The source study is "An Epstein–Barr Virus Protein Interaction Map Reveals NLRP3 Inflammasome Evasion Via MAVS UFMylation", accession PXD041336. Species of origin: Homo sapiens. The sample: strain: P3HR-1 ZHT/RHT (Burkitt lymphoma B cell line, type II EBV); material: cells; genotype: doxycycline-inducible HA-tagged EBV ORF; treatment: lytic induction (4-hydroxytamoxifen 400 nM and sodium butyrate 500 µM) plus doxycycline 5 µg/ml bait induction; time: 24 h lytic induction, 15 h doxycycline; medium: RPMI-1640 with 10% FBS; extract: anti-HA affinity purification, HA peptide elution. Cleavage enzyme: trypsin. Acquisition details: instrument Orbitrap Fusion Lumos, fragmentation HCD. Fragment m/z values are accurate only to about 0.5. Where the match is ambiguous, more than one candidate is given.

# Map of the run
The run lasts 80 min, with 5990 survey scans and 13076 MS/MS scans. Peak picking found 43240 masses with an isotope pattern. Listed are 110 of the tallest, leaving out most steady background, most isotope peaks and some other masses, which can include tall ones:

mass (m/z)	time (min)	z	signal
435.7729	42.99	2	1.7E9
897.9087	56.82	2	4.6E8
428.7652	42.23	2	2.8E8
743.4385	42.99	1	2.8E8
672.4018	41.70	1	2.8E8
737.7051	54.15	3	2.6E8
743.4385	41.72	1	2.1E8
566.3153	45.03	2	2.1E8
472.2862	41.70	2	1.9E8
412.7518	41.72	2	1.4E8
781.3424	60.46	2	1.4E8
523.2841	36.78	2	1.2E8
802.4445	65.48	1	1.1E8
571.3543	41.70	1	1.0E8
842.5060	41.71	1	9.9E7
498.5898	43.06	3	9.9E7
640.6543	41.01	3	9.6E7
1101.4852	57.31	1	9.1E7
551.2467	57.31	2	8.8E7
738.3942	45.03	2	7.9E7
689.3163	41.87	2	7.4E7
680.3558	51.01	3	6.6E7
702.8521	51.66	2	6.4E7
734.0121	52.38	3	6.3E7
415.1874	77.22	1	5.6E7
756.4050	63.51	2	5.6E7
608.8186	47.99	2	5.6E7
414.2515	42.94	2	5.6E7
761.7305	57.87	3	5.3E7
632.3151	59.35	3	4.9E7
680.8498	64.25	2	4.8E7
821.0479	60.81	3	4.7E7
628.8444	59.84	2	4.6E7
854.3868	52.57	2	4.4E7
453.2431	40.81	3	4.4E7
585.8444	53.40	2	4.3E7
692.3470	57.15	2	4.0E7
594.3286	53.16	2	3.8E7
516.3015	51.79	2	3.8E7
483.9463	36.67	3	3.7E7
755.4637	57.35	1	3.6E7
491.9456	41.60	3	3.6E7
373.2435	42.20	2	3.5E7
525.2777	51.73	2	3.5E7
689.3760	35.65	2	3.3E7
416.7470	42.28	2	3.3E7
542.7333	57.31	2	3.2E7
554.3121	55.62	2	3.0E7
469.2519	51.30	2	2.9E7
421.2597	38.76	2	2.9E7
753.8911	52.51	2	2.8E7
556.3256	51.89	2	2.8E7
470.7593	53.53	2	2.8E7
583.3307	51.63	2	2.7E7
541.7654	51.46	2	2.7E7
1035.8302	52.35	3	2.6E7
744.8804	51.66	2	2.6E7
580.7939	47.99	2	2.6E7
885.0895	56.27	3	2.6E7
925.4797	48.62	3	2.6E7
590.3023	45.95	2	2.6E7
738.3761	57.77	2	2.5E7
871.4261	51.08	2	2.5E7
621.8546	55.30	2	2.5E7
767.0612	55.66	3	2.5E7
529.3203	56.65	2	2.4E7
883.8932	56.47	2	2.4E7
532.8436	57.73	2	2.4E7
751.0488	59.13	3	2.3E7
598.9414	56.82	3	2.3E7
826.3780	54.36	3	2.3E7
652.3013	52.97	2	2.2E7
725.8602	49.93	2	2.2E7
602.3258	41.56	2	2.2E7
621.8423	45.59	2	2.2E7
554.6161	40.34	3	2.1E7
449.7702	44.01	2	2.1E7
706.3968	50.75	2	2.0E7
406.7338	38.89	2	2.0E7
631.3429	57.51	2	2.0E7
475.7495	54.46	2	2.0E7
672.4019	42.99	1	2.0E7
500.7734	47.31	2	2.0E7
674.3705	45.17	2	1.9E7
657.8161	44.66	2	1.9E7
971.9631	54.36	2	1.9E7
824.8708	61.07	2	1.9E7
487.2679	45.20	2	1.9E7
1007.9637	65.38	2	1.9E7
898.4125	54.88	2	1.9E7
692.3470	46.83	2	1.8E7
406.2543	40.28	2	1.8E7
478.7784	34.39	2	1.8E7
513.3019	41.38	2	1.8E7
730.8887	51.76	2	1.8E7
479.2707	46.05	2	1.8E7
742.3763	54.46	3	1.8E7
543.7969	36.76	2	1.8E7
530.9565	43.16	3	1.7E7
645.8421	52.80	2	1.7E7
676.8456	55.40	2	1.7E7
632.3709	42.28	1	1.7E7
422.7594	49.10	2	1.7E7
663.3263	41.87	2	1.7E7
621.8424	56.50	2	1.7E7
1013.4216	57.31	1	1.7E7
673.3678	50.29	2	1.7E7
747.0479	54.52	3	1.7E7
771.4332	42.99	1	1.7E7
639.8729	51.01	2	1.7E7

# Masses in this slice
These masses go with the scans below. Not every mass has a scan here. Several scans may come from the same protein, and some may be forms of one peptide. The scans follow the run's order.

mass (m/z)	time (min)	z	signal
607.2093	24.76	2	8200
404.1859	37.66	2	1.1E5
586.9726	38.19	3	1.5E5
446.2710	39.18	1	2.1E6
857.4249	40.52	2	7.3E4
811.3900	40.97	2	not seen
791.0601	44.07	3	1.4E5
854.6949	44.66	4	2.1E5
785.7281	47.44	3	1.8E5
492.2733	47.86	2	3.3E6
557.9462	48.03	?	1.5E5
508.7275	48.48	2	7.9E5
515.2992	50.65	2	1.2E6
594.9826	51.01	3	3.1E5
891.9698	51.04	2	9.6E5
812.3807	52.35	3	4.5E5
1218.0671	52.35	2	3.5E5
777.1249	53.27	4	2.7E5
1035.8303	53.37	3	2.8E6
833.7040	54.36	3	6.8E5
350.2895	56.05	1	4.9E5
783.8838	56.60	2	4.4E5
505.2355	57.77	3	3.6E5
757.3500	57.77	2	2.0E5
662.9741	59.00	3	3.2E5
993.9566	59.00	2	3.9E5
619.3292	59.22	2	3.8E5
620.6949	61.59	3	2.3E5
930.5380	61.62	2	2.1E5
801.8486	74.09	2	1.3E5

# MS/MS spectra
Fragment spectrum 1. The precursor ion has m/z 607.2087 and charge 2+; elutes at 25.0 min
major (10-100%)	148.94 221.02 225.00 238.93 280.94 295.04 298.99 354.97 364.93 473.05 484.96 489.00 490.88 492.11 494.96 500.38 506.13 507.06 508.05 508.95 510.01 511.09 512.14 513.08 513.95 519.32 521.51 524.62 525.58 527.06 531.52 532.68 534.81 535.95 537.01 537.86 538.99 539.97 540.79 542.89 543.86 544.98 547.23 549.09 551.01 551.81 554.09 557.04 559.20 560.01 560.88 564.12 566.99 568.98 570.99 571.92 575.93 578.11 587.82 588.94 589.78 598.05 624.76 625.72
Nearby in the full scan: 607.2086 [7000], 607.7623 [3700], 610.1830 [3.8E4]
ID: no peptide assigned

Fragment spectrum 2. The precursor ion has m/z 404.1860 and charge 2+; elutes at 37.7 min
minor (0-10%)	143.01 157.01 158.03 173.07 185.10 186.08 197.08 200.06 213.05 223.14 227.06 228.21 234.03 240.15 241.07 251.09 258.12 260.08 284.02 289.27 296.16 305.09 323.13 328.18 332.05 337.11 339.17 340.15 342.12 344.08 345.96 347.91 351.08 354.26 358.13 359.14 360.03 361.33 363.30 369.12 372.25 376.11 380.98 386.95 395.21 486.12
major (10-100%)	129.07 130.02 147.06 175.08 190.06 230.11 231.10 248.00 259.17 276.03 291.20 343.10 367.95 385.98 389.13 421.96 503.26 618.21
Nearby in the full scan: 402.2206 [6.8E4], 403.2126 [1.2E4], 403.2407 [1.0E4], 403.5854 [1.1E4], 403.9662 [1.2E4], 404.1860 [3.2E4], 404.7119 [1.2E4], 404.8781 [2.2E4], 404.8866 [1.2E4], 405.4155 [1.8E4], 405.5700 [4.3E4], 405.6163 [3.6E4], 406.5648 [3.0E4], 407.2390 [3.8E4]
ID: QAADQM(+15.99)K
Confidence: 90%
Annotation: 147.06 = y_1 | 421.96 = y_3 | 340.15 = y_6²⁺ | 200.06 = b_2 | 385.98 = b_4 | 129.07 = y_1-H2O | 276.03 = y_2-H2O | 386.95 = b_4 isotope

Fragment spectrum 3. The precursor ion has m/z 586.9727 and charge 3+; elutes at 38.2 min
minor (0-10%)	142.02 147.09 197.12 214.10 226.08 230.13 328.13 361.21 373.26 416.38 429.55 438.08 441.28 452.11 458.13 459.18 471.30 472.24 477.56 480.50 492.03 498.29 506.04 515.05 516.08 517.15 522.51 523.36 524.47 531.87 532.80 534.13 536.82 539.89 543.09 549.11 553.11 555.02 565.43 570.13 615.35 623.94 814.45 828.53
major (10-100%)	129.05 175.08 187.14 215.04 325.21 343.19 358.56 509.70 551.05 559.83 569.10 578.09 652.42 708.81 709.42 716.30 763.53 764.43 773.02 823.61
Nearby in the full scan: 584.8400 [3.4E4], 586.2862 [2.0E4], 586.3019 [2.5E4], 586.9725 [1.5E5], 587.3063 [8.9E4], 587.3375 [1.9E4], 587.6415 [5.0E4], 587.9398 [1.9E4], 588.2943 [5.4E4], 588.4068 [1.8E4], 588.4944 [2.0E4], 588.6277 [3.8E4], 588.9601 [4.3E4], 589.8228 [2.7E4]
ID: ITQLGQSAEDLQGSRR
Confidence: 99%
Annotation: 175.08 = y_1 | 716.30 = y_6 | 559.83 = y_10²⁺ | 623.94 = y_11²⁺ | 652.42 = y_12²⁺ | 708.81 = y_13²⁺ | 773.02 = y_14²⁺ | 823.61 = y_15²⁺ | 215.04 = b_2 | 343.19 = b_3 | 197.12 = b_2-H2O | 325.21 = b_3-H2O | 187.14 = a_2 | 416.38 = y_7²⁺ or y_11³⁺

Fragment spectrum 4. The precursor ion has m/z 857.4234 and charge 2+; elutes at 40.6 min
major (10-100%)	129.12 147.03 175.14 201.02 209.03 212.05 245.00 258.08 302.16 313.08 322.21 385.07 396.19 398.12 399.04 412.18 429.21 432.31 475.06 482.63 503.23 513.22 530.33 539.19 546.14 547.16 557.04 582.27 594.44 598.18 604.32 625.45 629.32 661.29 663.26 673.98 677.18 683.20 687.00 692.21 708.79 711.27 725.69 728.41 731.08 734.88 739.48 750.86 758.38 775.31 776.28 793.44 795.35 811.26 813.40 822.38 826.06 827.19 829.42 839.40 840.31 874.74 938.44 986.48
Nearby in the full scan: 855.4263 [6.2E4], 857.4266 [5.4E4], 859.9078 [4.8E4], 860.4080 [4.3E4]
ID: AHLM(+15.99)EIQVN(+0.98)GGTVAEK
Confidence: 95%
Annotation: 147.03 = y_1 | 604.32 = y_6 | 661.29 = y_7 | 776.28 = y_8 | 209.03 = b_2 | 322.21 = b_3 | 598.18 = b_5 | 711.27 = b_6 | 839.40 = b_7 | 938.44 = b_8 | 258.08 = y_2-H2O | 683.20 = a_6 | 811.26 = a_7 | 429.21 = y_4-NH3 or y_9-H2O²⁺ | 822.38 = b_7-NH3 or y_15²⁺ | 840.31 = b_7 isotope

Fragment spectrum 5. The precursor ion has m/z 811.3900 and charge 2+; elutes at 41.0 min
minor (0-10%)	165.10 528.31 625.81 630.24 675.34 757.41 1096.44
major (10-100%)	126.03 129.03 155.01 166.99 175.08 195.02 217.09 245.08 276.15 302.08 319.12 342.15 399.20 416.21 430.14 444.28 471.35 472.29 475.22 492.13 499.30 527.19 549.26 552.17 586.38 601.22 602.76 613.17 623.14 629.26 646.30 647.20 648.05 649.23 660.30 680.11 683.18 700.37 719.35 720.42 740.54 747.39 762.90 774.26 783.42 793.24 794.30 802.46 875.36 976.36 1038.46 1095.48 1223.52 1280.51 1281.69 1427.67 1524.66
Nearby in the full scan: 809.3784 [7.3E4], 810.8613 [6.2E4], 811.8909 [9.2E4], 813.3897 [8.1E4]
ID: PPFGQGYTQPGPGYR
Confidence: 99%
Annotation: 175.08 = y_1 | 492.13 = y_4 | 549.26 = y_5 | 646.30 = y_6 | 774.26 = y_7 | 875.36 = y_8 | 1038.46 = y_9 | 1095.48 = y_10 | 1223.52 = y_11 | 1280.51 = y_12 | 1427.67 = y_13 | 1524.66 = y_14 | 762.90 = y_14²⁺ | 195.02 = b_2 | 342.15 = b_3 | 399.20 = b_4 | 527.19 = b_5 | 747.39 = b_7 | 976.36 = b_9 | 475.22 = y_4-NH3 | 629.26 = y_6-NH3 | 166.99 = a_2 | 499.30 = a_5 | 719.35 = a_7 | 802.46 = parent-H2O²⁺ | 528.31 = b_5 isotope | 630.24 = y_6-NH3 isotope | 647.20 = y_6 isotope | 1096.44 = y_10 isotope | 1281.69 = y_12 isotope

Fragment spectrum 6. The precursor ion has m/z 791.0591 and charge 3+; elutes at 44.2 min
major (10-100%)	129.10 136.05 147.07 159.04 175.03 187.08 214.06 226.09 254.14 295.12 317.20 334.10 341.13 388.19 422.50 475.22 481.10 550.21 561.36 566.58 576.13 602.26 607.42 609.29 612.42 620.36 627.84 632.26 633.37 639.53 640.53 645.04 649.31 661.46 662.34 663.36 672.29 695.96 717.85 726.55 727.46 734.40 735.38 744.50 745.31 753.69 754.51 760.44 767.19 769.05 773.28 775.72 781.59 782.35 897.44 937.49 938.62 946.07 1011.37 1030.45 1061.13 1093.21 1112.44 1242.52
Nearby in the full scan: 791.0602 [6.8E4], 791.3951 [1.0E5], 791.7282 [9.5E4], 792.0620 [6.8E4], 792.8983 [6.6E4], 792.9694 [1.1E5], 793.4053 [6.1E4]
ID: SVFM(+15.99)PRPQAVGSSNYASTSAGLK
Confidence: 99%
Annotation: 147.07 = y_1 | 317.20 = y_3 | 388.19 = y_4 | 475.22 = y_5 | 576.13 = y_6 | 663.36 = y_7 | 734.40 = y_8 | 897.44 = y_9 | 1011.37 = y_10 | 1242.52 = y_13 | 946.07 = y_19²⁺ | 1093.21 = y_21²⁺ | 187.08 = b_2 | 334.10 = b_3 | 481.10 = b_4 | 1030.45 = b_9 | 129.10 = y_1-H2O | 662.34 = y_14-H2O²⁺ | 159.04 = a_2 or y_3²⁺ | 550.21 = a_5 or y_11²⁺ | 672.29 = b_13-NH3²⁺ or b_13-H2O²⁺ | 136.05 = Imm-Y | 735.38 = y_8 isotope

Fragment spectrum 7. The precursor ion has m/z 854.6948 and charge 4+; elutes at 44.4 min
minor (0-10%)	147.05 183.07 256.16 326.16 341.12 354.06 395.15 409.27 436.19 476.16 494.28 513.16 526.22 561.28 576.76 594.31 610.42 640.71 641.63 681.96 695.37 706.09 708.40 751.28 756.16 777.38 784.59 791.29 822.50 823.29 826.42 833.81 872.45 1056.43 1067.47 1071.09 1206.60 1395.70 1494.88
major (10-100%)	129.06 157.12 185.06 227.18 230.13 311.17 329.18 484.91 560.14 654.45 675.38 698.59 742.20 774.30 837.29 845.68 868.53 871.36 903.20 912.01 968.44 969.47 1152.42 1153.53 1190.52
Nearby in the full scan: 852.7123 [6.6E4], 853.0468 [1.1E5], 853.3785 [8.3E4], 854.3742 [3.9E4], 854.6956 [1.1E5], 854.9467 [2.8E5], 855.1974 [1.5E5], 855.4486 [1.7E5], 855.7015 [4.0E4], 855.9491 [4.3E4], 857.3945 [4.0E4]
ID: TKVPEVTKPSLSQPTAASPIGSSPSPPVN(+0.98)GGNNAK
Confidence: 75%
Alternatives: TKVPEVTKPSLSQPTAASPIGSSPSPPVNGGNN(+0.98)AK - 5%; TKVPEVTKPSLSQPTAASPIGSSPSPPVNGGN(+0.98)NAK - 5%
Same sequence; the site is what is uncertain.
Annotation under the best match: 147.05 = y_1 | 560.14 = y_6 | 675.38 = y_7 | 774.30 = y_8 | 871.36 = y_9 | 436.19 = y_9²⁺ | 968.44 = y_10 | 484.91 = y_10²⁺ | 1152.42 = y_12 | 576.76 = y_12²⁺ | 230.13 = b_2 | 329.18 = b_3 | 654.45 = b_6 | 1067.47 = b_10 | 1395.70 = b_13 | 698.59 = b_13²⁺ | 868.53 = b_17²⁺ | 129.06 = y_1-H2O | 311.17 = b_3-H2O | 409.27 = b_4-NH3 | 903.20 = b_18-H2O²⁺ or y_20-H2O²⁺ | 912.01 = b_18²⁺ or y_20²⁺ | 872.45 = y_9 isotope | 969.47 = y_10 isotope | 1153.53 = y_12 isotope

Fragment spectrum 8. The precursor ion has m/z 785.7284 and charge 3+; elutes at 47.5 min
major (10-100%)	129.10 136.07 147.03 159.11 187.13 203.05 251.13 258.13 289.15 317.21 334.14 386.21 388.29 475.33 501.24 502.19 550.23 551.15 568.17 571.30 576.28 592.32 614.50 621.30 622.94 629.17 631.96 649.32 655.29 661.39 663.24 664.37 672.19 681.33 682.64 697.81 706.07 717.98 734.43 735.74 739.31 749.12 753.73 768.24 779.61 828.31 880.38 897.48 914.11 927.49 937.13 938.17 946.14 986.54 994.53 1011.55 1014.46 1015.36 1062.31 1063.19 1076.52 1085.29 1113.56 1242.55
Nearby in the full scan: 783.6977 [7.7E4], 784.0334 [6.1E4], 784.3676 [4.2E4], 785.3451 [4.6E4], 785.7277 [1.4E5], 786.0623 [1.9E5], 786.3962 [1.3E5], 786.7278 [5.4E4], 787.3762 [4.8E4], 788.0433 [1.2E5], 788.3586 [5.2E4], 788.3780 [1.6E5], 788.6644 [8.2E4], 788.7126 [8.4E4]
Against scan 6, this peptide measures about 15.99 Da lighter. Shared peaks include that scan's y_5, y_6, y_7, y_8, y_9, y_10, y_13 and y_19²⁺. Shifted by that mass, divided by the ion's charge: that scan's b_9 to 1014.46, y_21²⁺ to 1085.29.
ID: SVFMPRPQAVGSSNYASTSAGLK
Confidence: 99%
Annotation: 147.03 = y_1 | 317.21 = y_3 | 388.29 = y_4 | 475.33 = y_5 | 576.28 = y_6 | 663.24 = y_7 | 734.43 = y_8 | 897.48 = y_9 | 1011.55 = y_10 | 1242.55 = y_13 | 946.14 = y_19²⁺ | 1085.29 = y_21²⁺ | 187.13 = b_2 | 334.14 = b_3 | 1014.46 = b_9 | 1113.56 = b_10 | 129.10 = y_1-H2O | 994.53 = y_10-NH3 | 937.13 = y_19-H2O²⁺ | 159.11 = a_2 | 986.54 = a_9 | 136.07 = Imm-Y | 664.37 = y_7 isotope | 1015.36 = b_9 isotope

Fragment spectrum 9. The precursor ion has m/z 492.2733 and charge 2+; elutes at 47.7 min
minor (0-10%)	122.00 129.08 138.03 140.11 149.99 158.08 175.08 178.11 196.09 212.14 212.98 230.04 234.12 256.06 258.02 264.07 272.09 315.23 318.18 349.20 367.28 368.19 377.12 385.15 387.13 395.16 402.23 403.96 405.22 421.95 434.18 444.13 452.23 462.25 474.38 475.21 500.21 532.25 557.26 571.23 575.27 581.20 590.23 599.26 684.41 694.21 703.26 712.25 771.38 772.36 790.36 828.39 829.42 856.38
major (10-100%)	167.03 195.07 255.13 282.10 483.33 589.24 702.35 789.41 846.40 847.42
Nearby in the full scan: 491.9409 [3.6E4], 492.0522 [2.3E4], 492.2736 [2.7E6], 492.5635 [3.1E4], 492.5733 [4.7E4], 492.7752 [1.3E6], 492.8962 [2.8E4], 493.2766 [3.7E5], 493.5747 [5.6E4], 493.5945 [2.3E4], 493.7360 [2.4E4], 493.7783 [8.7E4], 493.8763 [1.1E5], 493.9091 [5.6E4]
ID: HGSLGFLPR
Confidence: 99%
Annotation: 175.08 = y_1 | 272.09 = y_2 | 385.15 = y_3 | 532.25 = y_4 | 589.24 = y_5 | 702.35 = y_6 | 789.41 = y_7 | 846.40 = y_8 | 195.07 = b_2 | 282.10 = b_3 | 395.16 = b_4 | 599.26 = b_6 | 712.25 = b_7 | 255.13 = y_2-NH3 | 368.19 = y_3-NH3 | 771.38 = y_7-H2O | 828.39 = y_8-H2O | 264.07 = b_3-H2O | 377.12 = b_4-H2O | 434.18 = b_5-H2O | 167.03 = a_2 | 483.33 = parent-H2O²⁺ | 590.23 = y_5 isotope | 703.26 = y_6 isotope | 790.36 = y_7 isotope | 847.42 = y_8 isotope

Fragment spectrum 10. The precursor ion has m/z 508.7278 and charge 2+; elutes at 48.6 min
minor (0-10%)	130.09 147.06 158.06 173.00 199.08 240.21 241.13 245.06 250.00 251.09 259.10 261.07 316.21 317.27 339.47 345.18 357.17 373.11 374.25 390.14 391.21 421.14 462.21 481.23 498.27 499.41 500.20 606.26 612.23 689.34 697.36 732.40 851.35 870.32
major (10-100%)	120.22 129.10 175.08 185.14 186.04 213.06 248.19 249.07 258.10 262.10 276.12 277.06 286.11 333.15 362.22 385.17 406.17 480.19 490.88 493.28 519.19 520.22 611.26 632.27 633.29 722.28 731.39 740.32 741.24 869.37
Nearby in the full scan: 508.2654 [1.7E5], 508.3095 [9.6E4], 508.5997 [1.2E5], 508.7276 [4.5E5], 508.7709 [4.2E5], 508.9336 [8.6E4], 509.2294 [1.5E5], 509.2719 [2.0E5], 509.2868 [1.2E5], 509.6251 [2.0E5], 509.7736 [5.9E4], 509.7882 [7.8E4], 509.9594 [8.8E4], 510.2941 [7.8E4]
ID: FEEMFASR
Confidence: 99%
Annotation: 175.08 = y_1 | 262.10 = y_2 | 333.15 = y_3 | 480.19 = y_4 | 611.26 = y_5 | 740.32 = y_6 | 869.37 = y_7 | 406.17 = b_3 | 158.06 = y_1-NH3 | 245.06 = y_2-NH3 | 316.21 = y_3-NH3 | 462.21 = y_4-H2O | 722.28 = y_6-H2O | 851.35 = y_7-H2O | 519.19 = b_4-H2O | 249.07 = a_2 | 481.23 = y_4 isotope | 520.22 = b_4-H2O isotope | 612.23 = y_5 isotope | 741.24 = y_6 isotope | 870.32 = y_7 isotope

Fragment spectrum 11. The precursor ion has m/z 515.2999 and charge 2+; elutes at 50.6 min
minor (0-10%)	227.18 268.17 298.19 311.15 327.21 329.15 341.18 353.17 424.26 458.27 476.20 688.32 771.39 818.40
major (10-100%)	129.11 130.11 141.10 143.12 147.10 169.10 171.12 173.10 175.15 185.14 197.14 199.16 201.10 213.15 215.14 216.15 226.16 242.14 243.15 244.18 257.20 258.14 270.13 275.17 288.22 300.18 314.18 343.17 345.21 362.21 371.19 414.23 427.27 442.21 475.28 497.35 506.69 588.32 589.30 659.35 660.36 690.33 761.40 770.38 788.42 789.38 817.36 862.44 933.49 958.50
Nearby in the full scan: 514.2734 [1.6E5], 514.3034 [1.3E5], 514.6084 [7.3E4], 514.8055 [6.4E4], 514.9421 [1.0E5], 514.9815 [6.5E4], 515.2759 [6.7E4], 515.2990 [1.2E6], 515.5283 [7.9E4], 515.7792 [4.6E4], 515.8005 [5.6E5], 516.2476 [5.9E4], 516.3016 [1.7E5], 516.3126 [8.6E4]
ID: ALEGALKEAK
Confidence: 99%
Annotation: 147.10 = y_1 | 475.28 = y_4 | 588.32 = y_5 | 659.35 = y_6 | 958.50 = y_9 | 185.14 = b_2 | 314.18 = b_3 | 371.19 = b_4 | 442.21 = b_5 | 129.11 = y_1-H2O | 201.10 = y_2-NH3 | 329.15 = y_3-H2O | 458.27 = y_4-NH3 | 353.17 = b_4-H2O | 424.26 = b_5-H2O | 343.17 = a_4 | 414.23 = a_5 or y_8-H2O²⁺ | 476.20 = y_4 isotope | 660.36 = y_6 isotope

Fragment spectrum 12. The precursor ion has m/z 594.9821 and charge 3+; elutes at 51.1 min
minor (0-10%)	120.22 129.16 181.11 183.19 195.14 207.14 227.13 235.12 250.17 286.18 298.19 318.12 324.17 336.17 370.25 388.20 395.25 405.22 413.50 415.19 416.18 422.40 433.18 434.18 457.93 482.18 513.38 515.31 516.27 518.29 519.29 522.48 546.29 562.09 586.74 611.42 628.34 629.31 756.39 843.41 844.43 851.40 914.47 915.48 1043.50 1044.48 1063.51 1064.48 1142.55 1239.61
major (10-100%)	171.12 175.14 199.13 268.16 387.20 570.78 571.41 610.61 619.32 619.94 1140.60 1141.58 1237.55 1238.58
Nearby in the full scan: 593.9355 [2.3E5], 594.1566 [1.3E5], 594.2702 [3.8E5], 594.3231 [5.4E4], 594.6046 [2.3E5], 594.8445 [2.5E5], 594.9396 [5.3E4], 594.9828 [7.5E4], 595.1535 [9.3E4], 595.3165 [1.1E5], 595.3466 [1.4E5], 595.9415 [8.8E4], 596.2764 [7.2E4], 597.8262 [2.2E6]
ID: PTSFLPPEASQLKPDR
Confidence: 99%
Annotation: 175.14 = y_1 | 387.20 = y_3 | 515.31 = y_4 | 628.34 = y_5 | 756.39 = y_6 | 422.40 = y_7²⁺ | 914.47 = y_8 | 457.93 = y_8²⁺ | 1043.50 = y_9 | 522.48 = y_9²⁺ | 1140.60 = y_10 | 570.78 = y_10²⁺ | 1237.55 = y_11 | 619.32 = y_11²⁺ | 199.13 = b_2 | 286.18 = b_3 | 433.18 = b_4 | 546.29 = b_5 | 181.11 = b_2-H2O | 268.16 = b_3-H2O | 415.19 = b_4-H2O | 851.40 = b_8-H2O | 171.12 = a_2 | 405.22 = a_4 | 518.29 = a_5 | 120.22 = Imm-F | 388.20 = y_3 isotope | 434.18 = b_4 isotope | 516.27 = y_4 isotope | 629.31 = y_5 isotope | 915.48 = y_8 isotope | 1044.48 = y_9 isotope

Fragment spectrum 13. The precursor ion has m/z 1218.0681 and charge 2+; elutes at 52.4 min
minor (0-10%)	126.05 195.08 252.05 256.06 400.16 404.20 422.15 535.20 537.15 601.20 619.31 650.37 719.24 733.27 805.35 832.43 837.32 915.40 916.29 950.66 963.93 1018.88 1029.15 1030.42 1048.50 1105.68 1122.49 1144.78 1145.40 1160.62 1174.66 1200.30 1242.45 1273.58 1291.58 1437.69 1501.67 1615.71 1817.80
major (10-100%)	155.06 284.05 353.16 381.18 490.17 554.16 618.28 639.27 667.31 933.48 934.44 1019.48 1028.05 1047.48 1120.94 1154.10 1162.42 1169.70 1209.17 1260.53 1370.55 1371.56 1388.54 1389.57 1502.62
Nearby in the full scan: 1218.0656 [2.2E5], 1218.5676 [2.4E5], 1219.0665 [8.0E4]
ID: PPGEPGPSTNIPENDTVDGREEK
Confidence: 99%
Annotation: 618.28 = y_5 | 733.27 = y_6 | 832.43 = y_7 | 933.48 = y_8 | 1048.50 = y_9 | 1162.42 = y_10 | 1291.58 = y_11 | 1388.54 = y_12 | 1501.67 = y_13 | 1615.71 = y_14 | 1028.05 = y_19²⁺ | 1120.94 = y_21²⁺ | 1169.70 = y_22²⁺ | 195.08 = b_2 | 252.05 = b_3 | 381.18 = b_4 | 535.20 = b_6 | 719.24 = b_8 | 934.44 = b_10 | 1047.48 = b_11 | 1502.62 = b_15 | 1817.80 = b_18 | 601.20 = y_5-NH3 | 915.40 = y_8-H2O | 1145.40 = y_10-NH3 | 1371.56 = y_12-NH3 | 1160.62 = y_22-H2O²⁺ | 916.29 = b_10-H2O | 353.16 = a_4 | 1019.48 = a_11 or y_19-H2O²⁺ | 1370.55 = b_14-NH3 or y_12-H2O | 1209.17 = parent-H2O²⁺ | 619.31 = y_5 isotope | 1389.57 = y_12 isotope

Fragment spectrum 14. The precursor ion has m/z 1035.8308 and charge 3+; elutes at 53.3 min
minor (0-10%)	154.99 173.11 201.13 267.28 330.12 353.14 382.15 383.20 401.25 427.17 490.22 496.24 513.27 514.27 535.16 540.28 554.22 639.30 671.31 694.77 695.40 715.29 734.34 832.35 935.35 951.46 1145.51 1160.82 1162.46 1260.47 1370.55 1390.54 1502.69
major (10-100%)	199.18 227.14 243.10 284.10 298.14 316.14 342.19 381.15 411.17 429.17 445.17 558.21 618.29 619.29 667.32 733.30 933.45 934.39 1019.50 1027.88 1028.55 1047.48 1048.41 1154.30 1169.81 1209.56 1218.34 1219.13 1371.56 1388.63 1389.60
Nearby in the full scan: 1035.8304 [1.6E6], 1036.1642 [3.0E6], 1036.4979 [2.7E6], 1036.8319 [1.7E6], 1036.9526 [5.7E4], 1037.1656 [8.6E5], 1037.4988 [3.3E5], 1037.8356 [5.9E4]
Against scan 13, the neutral mass is about 670.35 Da heavier. Shared peaks include that scan's y_5, y_6, y_7, y_8, y_10, y_12, y_19²⁺ and y_22²⁺.
ID: LLDSLEPPGEPGPSTNIPENDTVDGREEK
Confidence: 98%
Annotation: 618.29 = y_5 | 733.30 = y_6 | 832.35 = y_7 | 933.45 = y_8 | 1162.46 = y_10 | 1388.63 = y_12 | 694.77 = y_12²⁺ | 1027.88 = y_19²⁺ | 1169.81 = y_22²⁺ | 1218.34 = y_23²⁺ | 227.14 = b_2 | 342.19 = b_3 | 429.17 = b_4 | 671.31 = b_6 | 695.40 = b_14²⁺ | 715.29 = y_6-H2O | 1145.51 = y_10-NH3 | 1370.55 = y_12-H2O | 1371.56 = y_12-NH3 | 411.17 = b_4-H2O | 199.18 = a_2 | 401.25 = a_4 | 514.27 = a_5 | 1209.56 = y_23-H2O²⁺ or y_23-NH3²⁺ | 619.29 = y_5 isotope | 734.34 = y_6 isotope | 1389.60 = y_12 isotope

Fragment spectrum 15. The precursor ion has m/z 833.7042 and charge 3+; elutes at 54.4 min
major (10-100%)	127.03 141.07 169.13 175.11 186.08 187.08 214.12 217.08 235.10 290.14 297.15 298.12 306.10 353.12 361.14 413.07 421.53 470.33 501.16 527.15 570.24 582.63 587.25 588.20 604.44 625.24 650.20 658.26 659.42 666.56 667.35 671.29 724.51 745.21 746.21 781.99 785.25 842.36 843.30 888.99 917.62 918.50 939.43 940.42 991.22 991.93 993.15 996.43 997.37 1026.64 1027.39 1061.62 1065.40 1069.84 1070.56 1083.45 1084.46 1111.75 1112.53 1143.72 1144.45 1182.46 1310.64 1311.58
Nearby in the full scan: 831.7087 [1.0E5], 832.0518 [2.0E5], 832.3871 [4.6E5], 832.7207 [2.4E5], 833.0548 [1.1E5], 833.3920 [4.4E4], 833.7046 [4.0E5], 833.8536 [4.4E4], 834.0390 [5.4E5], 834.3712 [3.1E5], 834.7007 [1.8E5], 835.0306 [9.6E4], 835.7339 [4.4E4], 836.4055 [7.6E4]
ID: NVM(+15.99)SAFGLTDDQVSGPPSAPAEDR and a sodium ion in place of a proton (+21.982 Da), position not fixed by the fragments
Confidence: 90%
Annotation: 175.11 = y_1 | 290.14 = y_2 | 587.25 = y_5 | 658.26 = y_6 | 745.21 = y_7 | 842.36 = y_8 | 939.43 = y_9 | 470.33 = y_9²⁺ | 996.43 = y_10 | 1083.45 = y_11 | 1182.46 = y_12 | 1310.64 = y_13 | 724.51 = y_14²⁺ | 781.99 = y_15²⁺ | 888.99 = y_17²⁺ | 917.62 = y_18²⁺ | 991.22 = y_19²⁺ | 1026.64 = y_20²⁺ | 1069.84 = y_21²⁺ | 1143.72 = y_22²⁺ | 214.12 = b_2 | 361.14 = b_3 | 570.24 = y_5-NH3 | 501.16 = b_5-H2O | 650.20 = b_12-H2O²⁺ | 186.08 = a_2 | 588.20 = y_5 isotope | 746.21 = y_7 isotope | 843.30 = y_8 isotope | 940.42 = y_9 isotope | 997.37 = y_10 isotope | 1084.46 = y_11 isotope | 1311.58 = y_13 isotope

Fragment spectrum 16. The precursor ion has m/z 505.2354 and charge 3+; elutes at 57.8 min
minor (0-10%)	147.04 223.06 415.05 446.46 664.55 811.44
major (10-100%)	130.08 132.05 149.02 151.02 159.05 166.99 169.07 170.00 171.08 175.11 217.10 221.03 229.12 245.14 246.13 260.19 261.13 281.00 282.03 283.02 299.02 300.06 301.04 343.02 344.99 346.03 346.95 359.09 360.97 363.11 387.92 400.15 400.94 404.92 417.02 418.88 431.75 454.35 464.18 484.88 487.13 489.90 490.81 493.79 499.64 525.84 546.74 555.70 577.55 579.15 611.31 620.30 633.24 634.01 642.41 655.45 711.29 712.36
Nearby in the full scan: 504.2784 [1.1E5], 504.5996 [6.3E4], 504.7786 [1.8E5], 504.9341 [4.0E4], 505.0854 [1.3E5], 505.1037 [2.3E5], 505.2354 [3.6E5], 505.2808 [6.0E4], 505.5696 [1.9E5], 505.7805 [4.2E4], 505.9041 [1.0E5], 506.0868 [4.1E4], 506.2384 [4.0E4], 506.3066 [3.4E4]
ID: ATSGTQEFMAEVSR
Confidence: 98%
Annotation: 175.11 = y_1 | 360.97 = y_3 | 489.90 = y_4 | 281.00 = y_5²⁺ | 484.88 = y_8²⁺ | 343.02 = y_3-H2O | 299.02 = b_4-H2O

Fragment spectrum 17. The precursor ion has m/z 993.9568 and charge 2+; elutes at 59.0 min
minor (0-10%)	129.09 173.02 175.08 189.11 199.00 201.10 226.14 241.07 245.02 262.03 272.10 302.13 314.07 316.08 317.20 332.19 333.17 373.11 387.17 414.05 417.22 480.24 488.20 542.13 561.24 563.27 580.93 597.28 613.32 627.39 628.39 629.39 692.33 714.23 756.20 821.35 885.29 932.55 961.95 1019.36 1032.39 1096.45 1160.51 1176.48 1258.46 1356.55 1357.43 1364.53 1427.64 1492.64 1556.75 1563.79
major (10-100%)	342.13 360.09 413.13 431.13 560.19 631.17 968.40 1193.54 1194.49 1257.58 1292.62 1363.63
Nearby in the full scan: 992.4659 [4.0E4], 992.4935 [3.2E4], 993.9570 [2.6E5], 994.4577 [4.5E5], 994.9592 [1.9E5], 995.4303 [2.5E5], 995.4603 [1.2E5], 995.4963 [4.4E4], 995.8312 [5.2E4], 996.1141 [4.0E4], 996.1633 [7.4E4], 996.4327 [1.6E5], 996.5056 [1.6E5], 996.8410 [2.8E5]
Against scan 10, the neutral mass is about 970.46 Da heavier. Recurring here: scan 10's y_1, y_2, y_3 and y_4.
ID: (+42.01)-TDTAEAVPKFEEM(+15.99)FASR
Confidence: 99%
Annotation: 175.08 = y_1 | 262.03 = y_2 | 333.17 = y_3 | 480.24 = y_4 | 627.39 = y_5 | 756.20 = y_6 | 885.29 = y_7 | 1032.39 = y_8 | 1160.51 = y_9 | 580.93 = y_9²⁺ | 1257.58 = y_10 | 629.39 = y_10²⁺ | 1356.55 = y_11 | 1427.64 = y_12 | 714.23 = y_12²⁺ | 1556.75 = y_13 | 360.09 = b_3 | 431.13 = b_4 | 560.19 = b_5 | 631.17 = b_6 | 245.02 = y_2-NH3 | 316.08 = y_3-NH3 | 241.07 = b_2-H2O | 342.13 = b_3-H2O | 413.13 = b_4-H2O | 542.13 = b_5-H2O | 613.32 = b_6-H2O | 332.19 = a_3 | 414.05 = b_4-H2O isotope | 561.24 = b_5 isotope | 1258.46 = y_10 isotope | 1357.43 = y_11 isotope

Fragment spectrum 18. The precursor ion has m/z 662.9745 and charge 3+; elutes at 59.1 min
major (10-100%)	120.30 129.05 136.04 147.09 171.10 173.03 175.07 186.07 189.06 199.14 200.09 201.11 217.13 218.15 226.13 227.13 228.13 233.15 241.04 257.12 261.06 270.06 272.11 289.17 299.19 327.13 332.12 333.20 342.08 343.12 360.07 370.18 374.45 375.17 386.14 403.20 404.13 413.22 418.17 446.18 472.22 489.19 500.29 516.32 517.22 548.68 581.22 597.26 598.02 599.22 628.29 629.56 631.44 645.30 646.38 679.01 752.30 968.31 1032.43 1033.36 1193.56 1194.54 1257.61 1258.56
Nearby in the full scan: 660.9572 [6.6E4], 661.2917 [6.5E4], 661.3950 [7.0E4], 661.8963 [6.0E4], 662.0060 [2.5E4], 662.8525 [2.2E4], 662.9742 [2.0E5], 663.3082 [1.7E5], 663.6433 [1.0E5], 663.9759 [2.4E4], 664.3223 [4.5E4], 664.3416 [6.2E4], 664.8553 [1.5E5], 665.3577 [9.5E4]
Same neutral mass as scan 17, in a different charge state and at about the same time. Shared peaks include that scan's b_3, b_6, y_1, y_8, y_9²⁺, y_10 and y_10²⁺.
ID: (+42.01)-TDTAEAVPKFEEM(+15.99)FASR
Confidence: 99%
Annotation: 175.07 = y_1 | 1032.43 = y_8 | 517.22 = y_8²⁺ | 581.22 = y_9²⁺ | 1257.61 = y_10 | 629.56 = y_10²⁺ | 679.01 = y_11²⁺ | 360.07 = b_3 | 631.44 = b_6 | 342.08 = b_3-H2O | 413.22 = b_4-H2O | 332.12 = a_3 | 241.04 = b_2-H2O or y_4²⁺ | 120.30 = Imm-F

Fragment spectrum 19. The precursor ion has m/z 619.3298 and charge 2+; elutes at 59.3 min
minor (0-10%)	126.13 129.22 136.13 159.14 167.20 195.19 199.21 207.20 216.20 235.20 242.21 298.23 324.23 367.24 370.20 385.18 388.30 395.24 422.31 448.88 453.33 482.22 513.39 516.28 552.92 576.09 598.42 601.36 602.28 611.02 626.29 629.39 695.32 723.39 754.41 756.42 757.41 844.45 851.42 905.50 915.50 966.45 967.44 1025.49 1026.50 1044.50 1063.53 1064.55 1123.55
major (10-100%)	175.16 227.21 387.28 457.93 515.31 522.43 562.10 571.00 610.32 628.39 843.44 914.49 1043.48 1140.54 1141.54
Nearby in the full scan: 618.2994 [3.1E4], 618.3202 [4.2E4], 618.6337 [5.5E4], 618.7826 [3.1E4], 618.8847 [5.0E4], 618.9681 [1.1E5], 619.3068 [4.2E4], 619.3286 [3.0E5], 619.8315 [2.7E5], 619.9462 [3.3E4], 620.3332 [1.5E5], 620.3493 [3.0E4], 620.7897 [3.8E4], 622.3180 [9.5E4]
Relative to scan 12, the neutral mass is about 545.28 Da lighter. Shared peaks include that scan's y_6, y_7²⁺, y_8, y_8²⁺, y_9, y_9²⁺, y_10 and y_10²⁺.
ID: PPEASQLKPDR
Confidence: 99%
Annotation: 175.16 = y_1 | 387.28 = y_3 | 515.31 = y_4 | 628.39 = y_5 | 756.42 = y_6 | 843.44 = y_7 | 422.31 = y_7²⁺ | 914.49 = y_8 | 457.93 = y_8²⁺ | 1043.48 = y_9 | 522.43 = y_9²⁺ | 1140.54 = y_10 | 571.00 = y_10²⁺ | 195.19 = b_2 | 324.23 = b_3 | 395.24 = b_4 | 482.22 = b_5 | 723.39 = b_7 | 851.42 = b_8 | 1063.53 = b_10 | 370.20 = y_3-NH3 | 1025.49 = y_9-H2O | 1123.55 = y_10-NH3 | 167.20 = a_2 | 367.24 = a_4 | 695.32 = a_7 | 388.30 = y_3 isotope | 516.28 = y_4 isotope | 629.39 = y_5 isotope | 757.41 = y_6 isotope | 844.45 = y_7 isotope | 915.50 = y_8 isotope | 1044.50 = y_9 isotope | 1064.55 = b_10 isotope | 1141.54 = y_10 isotope

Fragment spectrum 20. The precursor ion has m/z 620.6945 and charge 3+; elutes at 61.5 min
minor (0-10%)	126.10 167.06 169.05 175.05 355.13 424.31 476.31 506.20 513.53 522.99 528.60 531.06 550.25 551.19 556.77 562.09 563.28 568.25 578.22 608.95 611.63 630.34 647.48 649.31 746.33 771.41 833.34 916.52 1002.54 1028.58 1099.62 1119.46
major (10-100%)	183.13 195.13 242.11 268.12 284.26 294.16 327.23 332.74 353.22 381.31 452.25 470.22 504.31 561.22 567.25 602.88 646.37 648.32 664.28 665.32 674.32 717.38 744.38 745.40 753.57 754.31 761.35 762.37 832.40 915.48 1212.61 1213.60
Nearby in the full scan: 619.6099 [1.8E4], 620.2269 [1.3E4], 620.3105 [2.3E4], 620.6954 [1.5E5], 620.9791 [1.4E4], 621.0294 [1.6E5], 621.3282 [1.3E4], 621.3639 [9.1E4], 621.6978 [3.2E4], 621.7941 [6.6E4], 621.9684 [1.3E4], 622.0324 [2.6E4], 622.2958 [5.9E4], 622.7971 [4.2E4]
ID: SGPLPPVPLGIAPPPPTPR
Confidence: 99%
Annotation: 175.05 = y_1 | 470.22 = y_4 | 567.25 = y_5 | 284.26 = y_5²⁺ | 664.28 = y_6 | 332.74 = y_6²⁺ | 761.35 = y_7 | 381.31 = y_7²⁺ | 832.40 = y_8 | 1002.54 = y_10 | 1212.61 = y_12 | 753.57 = y_15²⁺ | 242.11 = b_3 | 355.13 = b_4 | 648.32 = b_7 | 745.40 = b_8 | 915.48 = b_10 | 1028.58 = b_11 | 1099.62 = b_12 | 646.37 = y_6-H2O | 630.34 = b_7-H2O | 717.38 = a_8 | 452.25 = b_5 or y_4-H2O | 550.25 = b_12²⁺ or y_5-NH3 | 568.25 = y_5 isotope | 649.31 = b_7 isotope | 665.32 = y_6 isotope | 746.33 = b_8 isotope | 762.37 = y_7 isotope | 833.34 = y_8 isotope | 916.52 = b_10 isotope | 1213.60 = y_12 isotope

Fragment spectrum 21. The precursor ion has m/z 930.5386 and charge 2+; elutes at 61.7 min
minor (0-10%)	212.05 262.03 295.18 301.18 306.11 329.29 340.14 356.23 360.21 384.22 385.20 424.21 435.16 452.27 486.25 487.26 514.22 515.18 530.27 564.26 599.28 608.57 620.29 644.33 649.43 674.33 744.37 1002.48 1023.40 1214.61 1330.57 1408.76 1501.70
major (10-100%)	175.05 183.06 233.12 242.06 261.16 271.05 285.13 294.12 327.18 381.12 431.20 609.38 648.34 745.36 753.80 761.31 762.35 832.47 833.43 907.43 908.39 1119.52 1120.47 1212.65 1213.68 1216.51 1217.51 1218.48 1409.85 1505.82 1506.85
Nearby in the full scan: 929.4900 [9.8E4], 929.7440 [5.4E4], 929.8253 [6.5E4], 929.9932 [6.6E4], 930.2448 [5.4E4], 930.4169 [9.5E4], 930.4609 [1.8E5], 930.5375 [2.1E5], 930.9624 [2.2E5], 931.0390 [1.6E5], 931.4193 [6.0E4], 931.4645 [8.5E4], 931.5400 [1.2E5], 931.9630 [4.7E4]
The same neutral mass as scan 20, at another charge and at about the same time. The peaks in common include scan 20's b_7, b_8, y_1, y_7, y_8, y_10, y_12 and y_15²⁺.
ID: SGPLPPVPLGIAPPPPTPR
Confidence: 99%
Annotation: 175.05 = y_1 | 761.31 = y_7 | 832.47 = y_8 | 1002.48 = y_10 | 1212.65 = y_12 | 1408.76 = y_14 | 1505.82 = y_15 | 753.80 = y_15²⁺ | 242.06 = b_3 | 452.27 = b_5 | 648.34 = b_7 | 745.36 = b_8 | 356.23 = y_3-NH3 | 435.16 = b_5-NH3 | 327.18 = a_4 | 424.21 = a_5 | 620.29 = a_7

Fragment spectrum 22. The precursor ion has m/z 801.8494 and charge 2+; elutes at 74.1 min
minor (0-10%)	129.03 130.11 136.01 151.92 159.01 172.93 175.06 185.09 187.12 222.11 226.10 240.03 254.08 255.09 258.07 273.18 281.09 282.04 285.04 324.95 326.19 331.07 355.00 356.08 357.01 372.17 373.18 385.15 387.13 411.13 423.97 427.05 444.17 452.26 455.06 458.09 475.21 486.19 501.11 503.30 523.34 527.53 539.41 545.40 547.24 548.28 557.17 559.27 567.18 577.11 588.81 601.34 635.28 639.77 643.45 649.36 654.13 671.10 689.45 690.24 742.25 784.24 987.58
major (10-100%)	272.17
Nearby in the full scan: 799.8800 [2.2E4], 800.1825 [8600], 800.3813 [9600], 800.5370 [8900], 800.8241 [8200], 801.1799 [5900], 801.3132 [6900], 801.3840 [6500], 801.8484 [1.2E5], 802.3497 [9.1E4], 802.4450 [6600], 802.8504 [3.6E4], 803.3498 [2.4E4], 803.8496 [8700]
ID: RDTEDQEDQVDPR
Confidence: 90%
Annotation: 175.06 = y_1 | 272.17 = y_2 or b_2

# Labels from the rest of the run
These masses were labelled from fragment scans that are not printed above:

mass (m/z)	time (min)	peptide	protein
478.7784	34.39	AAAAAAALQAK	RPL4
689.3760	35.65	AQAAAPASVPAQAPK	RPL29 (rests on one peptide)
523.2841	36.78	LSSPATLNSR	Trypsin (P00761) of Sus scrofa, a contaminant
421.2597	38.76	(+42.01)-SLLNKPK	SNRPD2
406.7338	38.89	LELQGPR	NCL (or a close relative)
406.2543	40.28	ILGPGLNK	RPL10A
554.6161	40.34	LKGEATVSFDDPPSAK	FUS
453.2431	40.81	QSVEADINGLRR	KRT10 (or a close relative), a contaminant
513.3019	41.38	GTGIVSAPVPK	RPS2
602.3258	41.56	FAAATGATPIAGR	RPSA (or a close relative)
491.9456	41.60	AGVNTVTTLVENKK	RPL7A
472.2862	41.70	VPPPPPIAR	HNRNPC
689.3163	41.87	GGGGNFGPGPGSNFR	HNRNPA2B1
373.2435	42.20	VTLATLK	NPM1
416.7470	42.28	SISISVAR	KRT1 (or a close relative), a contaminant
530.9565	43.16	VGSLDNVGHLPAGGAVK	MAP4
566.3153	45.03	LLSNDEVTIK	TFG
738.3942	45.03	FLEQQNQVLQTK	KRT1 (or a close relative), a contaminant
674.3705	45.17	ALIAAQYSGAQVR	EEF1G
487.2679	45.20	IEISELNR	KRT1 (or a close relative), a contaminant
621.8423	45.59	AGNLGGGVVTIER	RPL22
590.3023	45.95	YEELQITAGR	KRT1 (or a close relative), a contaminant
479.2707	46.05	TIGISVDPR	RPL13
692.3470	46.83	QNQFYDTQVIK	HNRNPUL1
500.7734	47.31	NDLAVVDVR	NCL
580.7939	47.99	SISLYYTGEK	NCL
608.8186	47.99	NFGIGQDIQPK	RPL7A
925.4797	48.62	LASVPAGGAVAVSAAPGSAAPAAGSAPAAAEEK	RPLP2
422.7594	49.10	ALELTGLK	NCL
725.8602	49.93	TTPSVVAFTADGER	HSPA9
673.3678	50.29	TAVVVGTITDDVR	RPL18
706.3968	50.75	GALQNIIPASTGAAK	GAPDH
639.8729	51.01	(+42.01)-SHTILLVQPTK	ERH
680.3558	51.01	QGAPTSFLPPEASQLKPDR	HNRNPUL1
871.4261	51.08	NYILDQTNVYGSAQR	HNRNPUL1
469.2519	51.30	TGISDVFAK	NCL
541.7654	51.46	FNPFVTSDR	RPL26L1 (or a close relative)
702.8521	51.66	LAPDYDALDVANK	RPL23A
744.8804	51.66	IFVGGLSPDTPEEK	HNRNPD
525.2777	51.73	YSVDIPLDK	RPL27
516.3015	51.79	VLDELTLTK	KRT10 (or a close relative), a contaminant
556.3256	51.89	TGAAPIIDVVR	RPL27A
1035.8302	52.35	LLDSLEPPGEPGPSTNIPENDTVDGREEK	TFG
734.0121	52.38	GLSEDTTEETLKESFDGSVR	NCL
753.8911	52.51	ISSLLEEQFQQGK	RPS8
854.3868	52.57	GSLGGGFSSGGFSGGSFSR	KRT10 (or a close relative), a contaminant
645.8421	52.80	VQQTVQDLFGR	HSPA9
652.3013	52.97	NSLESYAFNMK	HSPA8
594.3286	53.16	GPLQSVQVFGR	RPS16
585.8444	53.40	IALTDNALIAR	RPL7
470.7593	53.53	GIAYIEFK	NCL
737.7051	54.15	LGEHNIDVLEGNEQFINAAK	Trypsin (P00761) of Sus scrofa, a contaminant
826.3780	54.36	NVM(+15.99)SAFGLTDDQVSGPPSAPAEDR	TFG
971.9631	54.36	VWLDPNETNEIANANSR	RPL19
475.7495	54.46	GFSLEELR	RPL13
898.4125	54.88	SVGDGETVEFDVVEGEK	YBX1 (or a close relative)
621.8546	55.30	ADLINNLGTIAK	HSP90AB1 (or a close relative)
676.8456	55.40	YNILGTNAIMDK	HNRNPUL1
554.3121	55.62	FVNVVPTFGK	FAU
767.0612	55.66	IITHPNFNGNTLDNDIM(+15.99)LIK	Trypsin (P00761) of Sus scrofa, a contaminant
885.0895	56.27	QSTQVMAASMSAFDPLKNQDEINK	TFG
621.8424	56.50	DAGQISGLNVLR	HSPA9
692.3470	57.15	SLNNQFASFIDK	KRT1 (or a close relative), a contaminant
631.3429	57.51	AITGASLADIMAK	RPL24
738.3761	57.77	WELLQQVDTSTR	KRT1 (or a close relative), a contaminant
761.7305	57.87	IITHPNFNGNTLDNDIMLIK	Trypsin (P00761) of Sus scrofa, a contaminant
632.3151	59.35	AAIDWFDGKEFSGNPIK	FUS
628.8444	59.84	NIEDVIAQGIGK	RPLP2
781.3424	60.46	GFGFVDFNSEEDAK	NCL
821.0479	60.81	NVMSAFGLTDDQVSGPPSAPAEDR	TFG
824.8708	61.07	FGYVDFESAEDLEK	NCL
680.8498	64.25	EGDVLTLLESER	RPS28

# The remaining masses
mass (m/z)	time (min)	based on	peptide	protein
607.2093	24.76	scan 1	unknown	-
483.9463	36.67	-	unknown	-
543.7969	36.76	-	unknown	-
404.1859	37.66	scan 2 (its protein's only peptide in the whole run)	QAADQM(+15.99)K	RDX (rests on one peptide)
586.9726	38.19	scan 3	ITQLGQSAEDLQGSRR	CD72
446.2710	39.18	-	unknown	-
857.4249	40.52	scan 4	AHLM(+15.99)EIQVN(+0.98)GGTVAEK	RPL3
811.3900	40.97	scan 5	PPFGQGYTQPGPGYR	TFG
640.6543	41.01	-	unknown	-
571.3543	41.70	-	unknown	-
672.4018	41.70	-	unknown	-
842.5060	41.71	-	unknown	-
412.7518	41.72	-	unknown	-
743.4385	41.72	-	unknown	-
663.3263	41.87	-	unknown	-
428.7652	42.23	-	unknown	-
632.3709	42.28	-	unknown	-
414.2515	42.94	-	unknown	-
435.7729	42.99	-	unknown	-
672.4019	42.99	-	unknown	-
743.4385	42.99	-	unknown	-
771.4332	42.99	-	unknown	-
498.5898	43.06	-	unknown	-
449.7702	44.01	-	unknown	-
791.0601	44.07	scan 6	SVFM(+15.99)PRPQAVGSSNYASTSAGLK	ABRAXAS2
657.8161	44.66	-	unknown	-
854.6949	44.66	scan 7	TKVPEVTKPSLSQPTAASPIGSSPSPPVN(+0.98)GGNNAK (site uncertain)	TNRC6B
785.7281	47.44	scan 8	SVFMPRPQAVGSSNYASTSAGLK	ABRAXAS2
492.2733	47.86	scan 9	HGSLGFLPR	RPL3
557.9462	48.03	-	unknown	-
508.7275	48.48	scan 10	FEEMFASR	RAMAC (or a close relative)
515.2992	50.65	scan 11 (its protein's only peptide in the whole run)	ALEGALKEAK	KIF5A (rests on one peptide)
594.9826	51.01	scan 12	PTSFLPPEASQLKPDR	HNRNPUL1
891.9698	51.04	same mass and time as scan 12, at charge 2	PTSFLPPEASQLKPDR	HNRNPUL1
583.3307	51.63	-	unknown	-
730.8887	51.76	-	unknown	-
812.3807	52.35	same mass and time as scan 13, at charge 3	PPGEPGPSTNIPENDTVDGREEK	TFG
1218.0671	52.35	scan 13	PPGEPGPSTNIPENDTVDGREEK	TFG
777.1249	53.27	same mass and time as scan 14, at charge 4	LLDSLEPPGEPGPSTNIPENDTVDGREEK	TFG
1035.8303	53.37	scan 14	LLDSLEPPGEPGPSTNIPENDTVDGREEK	TFG
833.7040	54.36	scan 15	NVM(+15.99)SAFGLTDDQVSGPPSAPAEDR, carrying a sodium ion in place of a proton (+21.982 Da) at an undetermined site	TFG
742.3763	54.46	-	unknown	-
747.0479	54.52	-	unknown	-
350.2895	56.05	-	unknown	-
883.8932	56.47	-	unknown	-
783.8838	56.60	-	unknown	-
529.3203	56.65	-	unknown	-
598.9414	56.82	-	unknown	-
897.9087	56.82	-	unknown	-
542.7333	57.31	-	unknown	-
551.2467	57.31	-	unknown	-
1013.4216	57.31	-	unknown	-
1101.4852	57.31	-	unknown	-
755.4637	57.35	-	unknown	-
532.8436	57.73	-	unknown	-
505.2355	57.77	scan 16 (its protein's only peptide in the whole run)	ATSGTQEFMAEVSR	NEXMIF (rests on one peptide)
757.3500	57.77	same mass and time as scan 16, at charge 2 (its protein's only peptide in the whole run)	ATSGTQEFMAEVSR	NEXMIF (rests on one peptide)
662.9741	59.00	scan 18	(+42.01)-TDTAEAVPKFEEM(+15.99)FASR	RAMAC
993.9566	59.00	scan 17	(+42.01)-TDTAEAVPKFEEM(+15.99)FASR	RAMAC
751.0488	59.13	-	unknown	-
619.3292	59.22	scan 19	PPEASQLKPDR	HNRNPUL1
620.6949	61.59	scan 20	SGPLPPVPLGIAPPPPTPR	WAS
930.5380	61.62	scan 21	SGPLPPVPLGIAPPPPTPR	WAS
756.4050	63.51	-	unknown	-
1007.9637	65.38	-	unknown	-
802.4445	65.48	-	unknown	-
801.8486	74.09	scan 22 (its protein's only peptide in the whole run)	RDTEDQEDQVDPR	PROC (rests on one peptide)
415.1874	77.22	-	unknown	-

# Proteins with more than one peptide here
- Scans 4 and 9: 2 peptides of Large ribosomal subunit protein uL3 (RPL3, P39023). These scans cover residues 11-19 and 178-193 of its 403 residues.
- Scans 5, 13, 14 and 15: 4 peptides of Protein TFG (TFG, Q92734). These scans cover residues 119-147, 180-203 and 386-400 of its 400 residues.
- Scans 10, 17 and 18: 2 peptides of RNA guanine-N7 methyltransferase activating subunit (RAMAC, Q9BTL3). These scans cover residues 2-18 of its 118 residues. 1 of the peptides could also come from a close relative.
- Scans 12 and 19: 2 peptides of Heterogeneous nuclear ribonucleoprotein U-like protein 1 (HNRNPUL1, Q9BUJ2). These scans cover residues 150-165 of its 856 residues.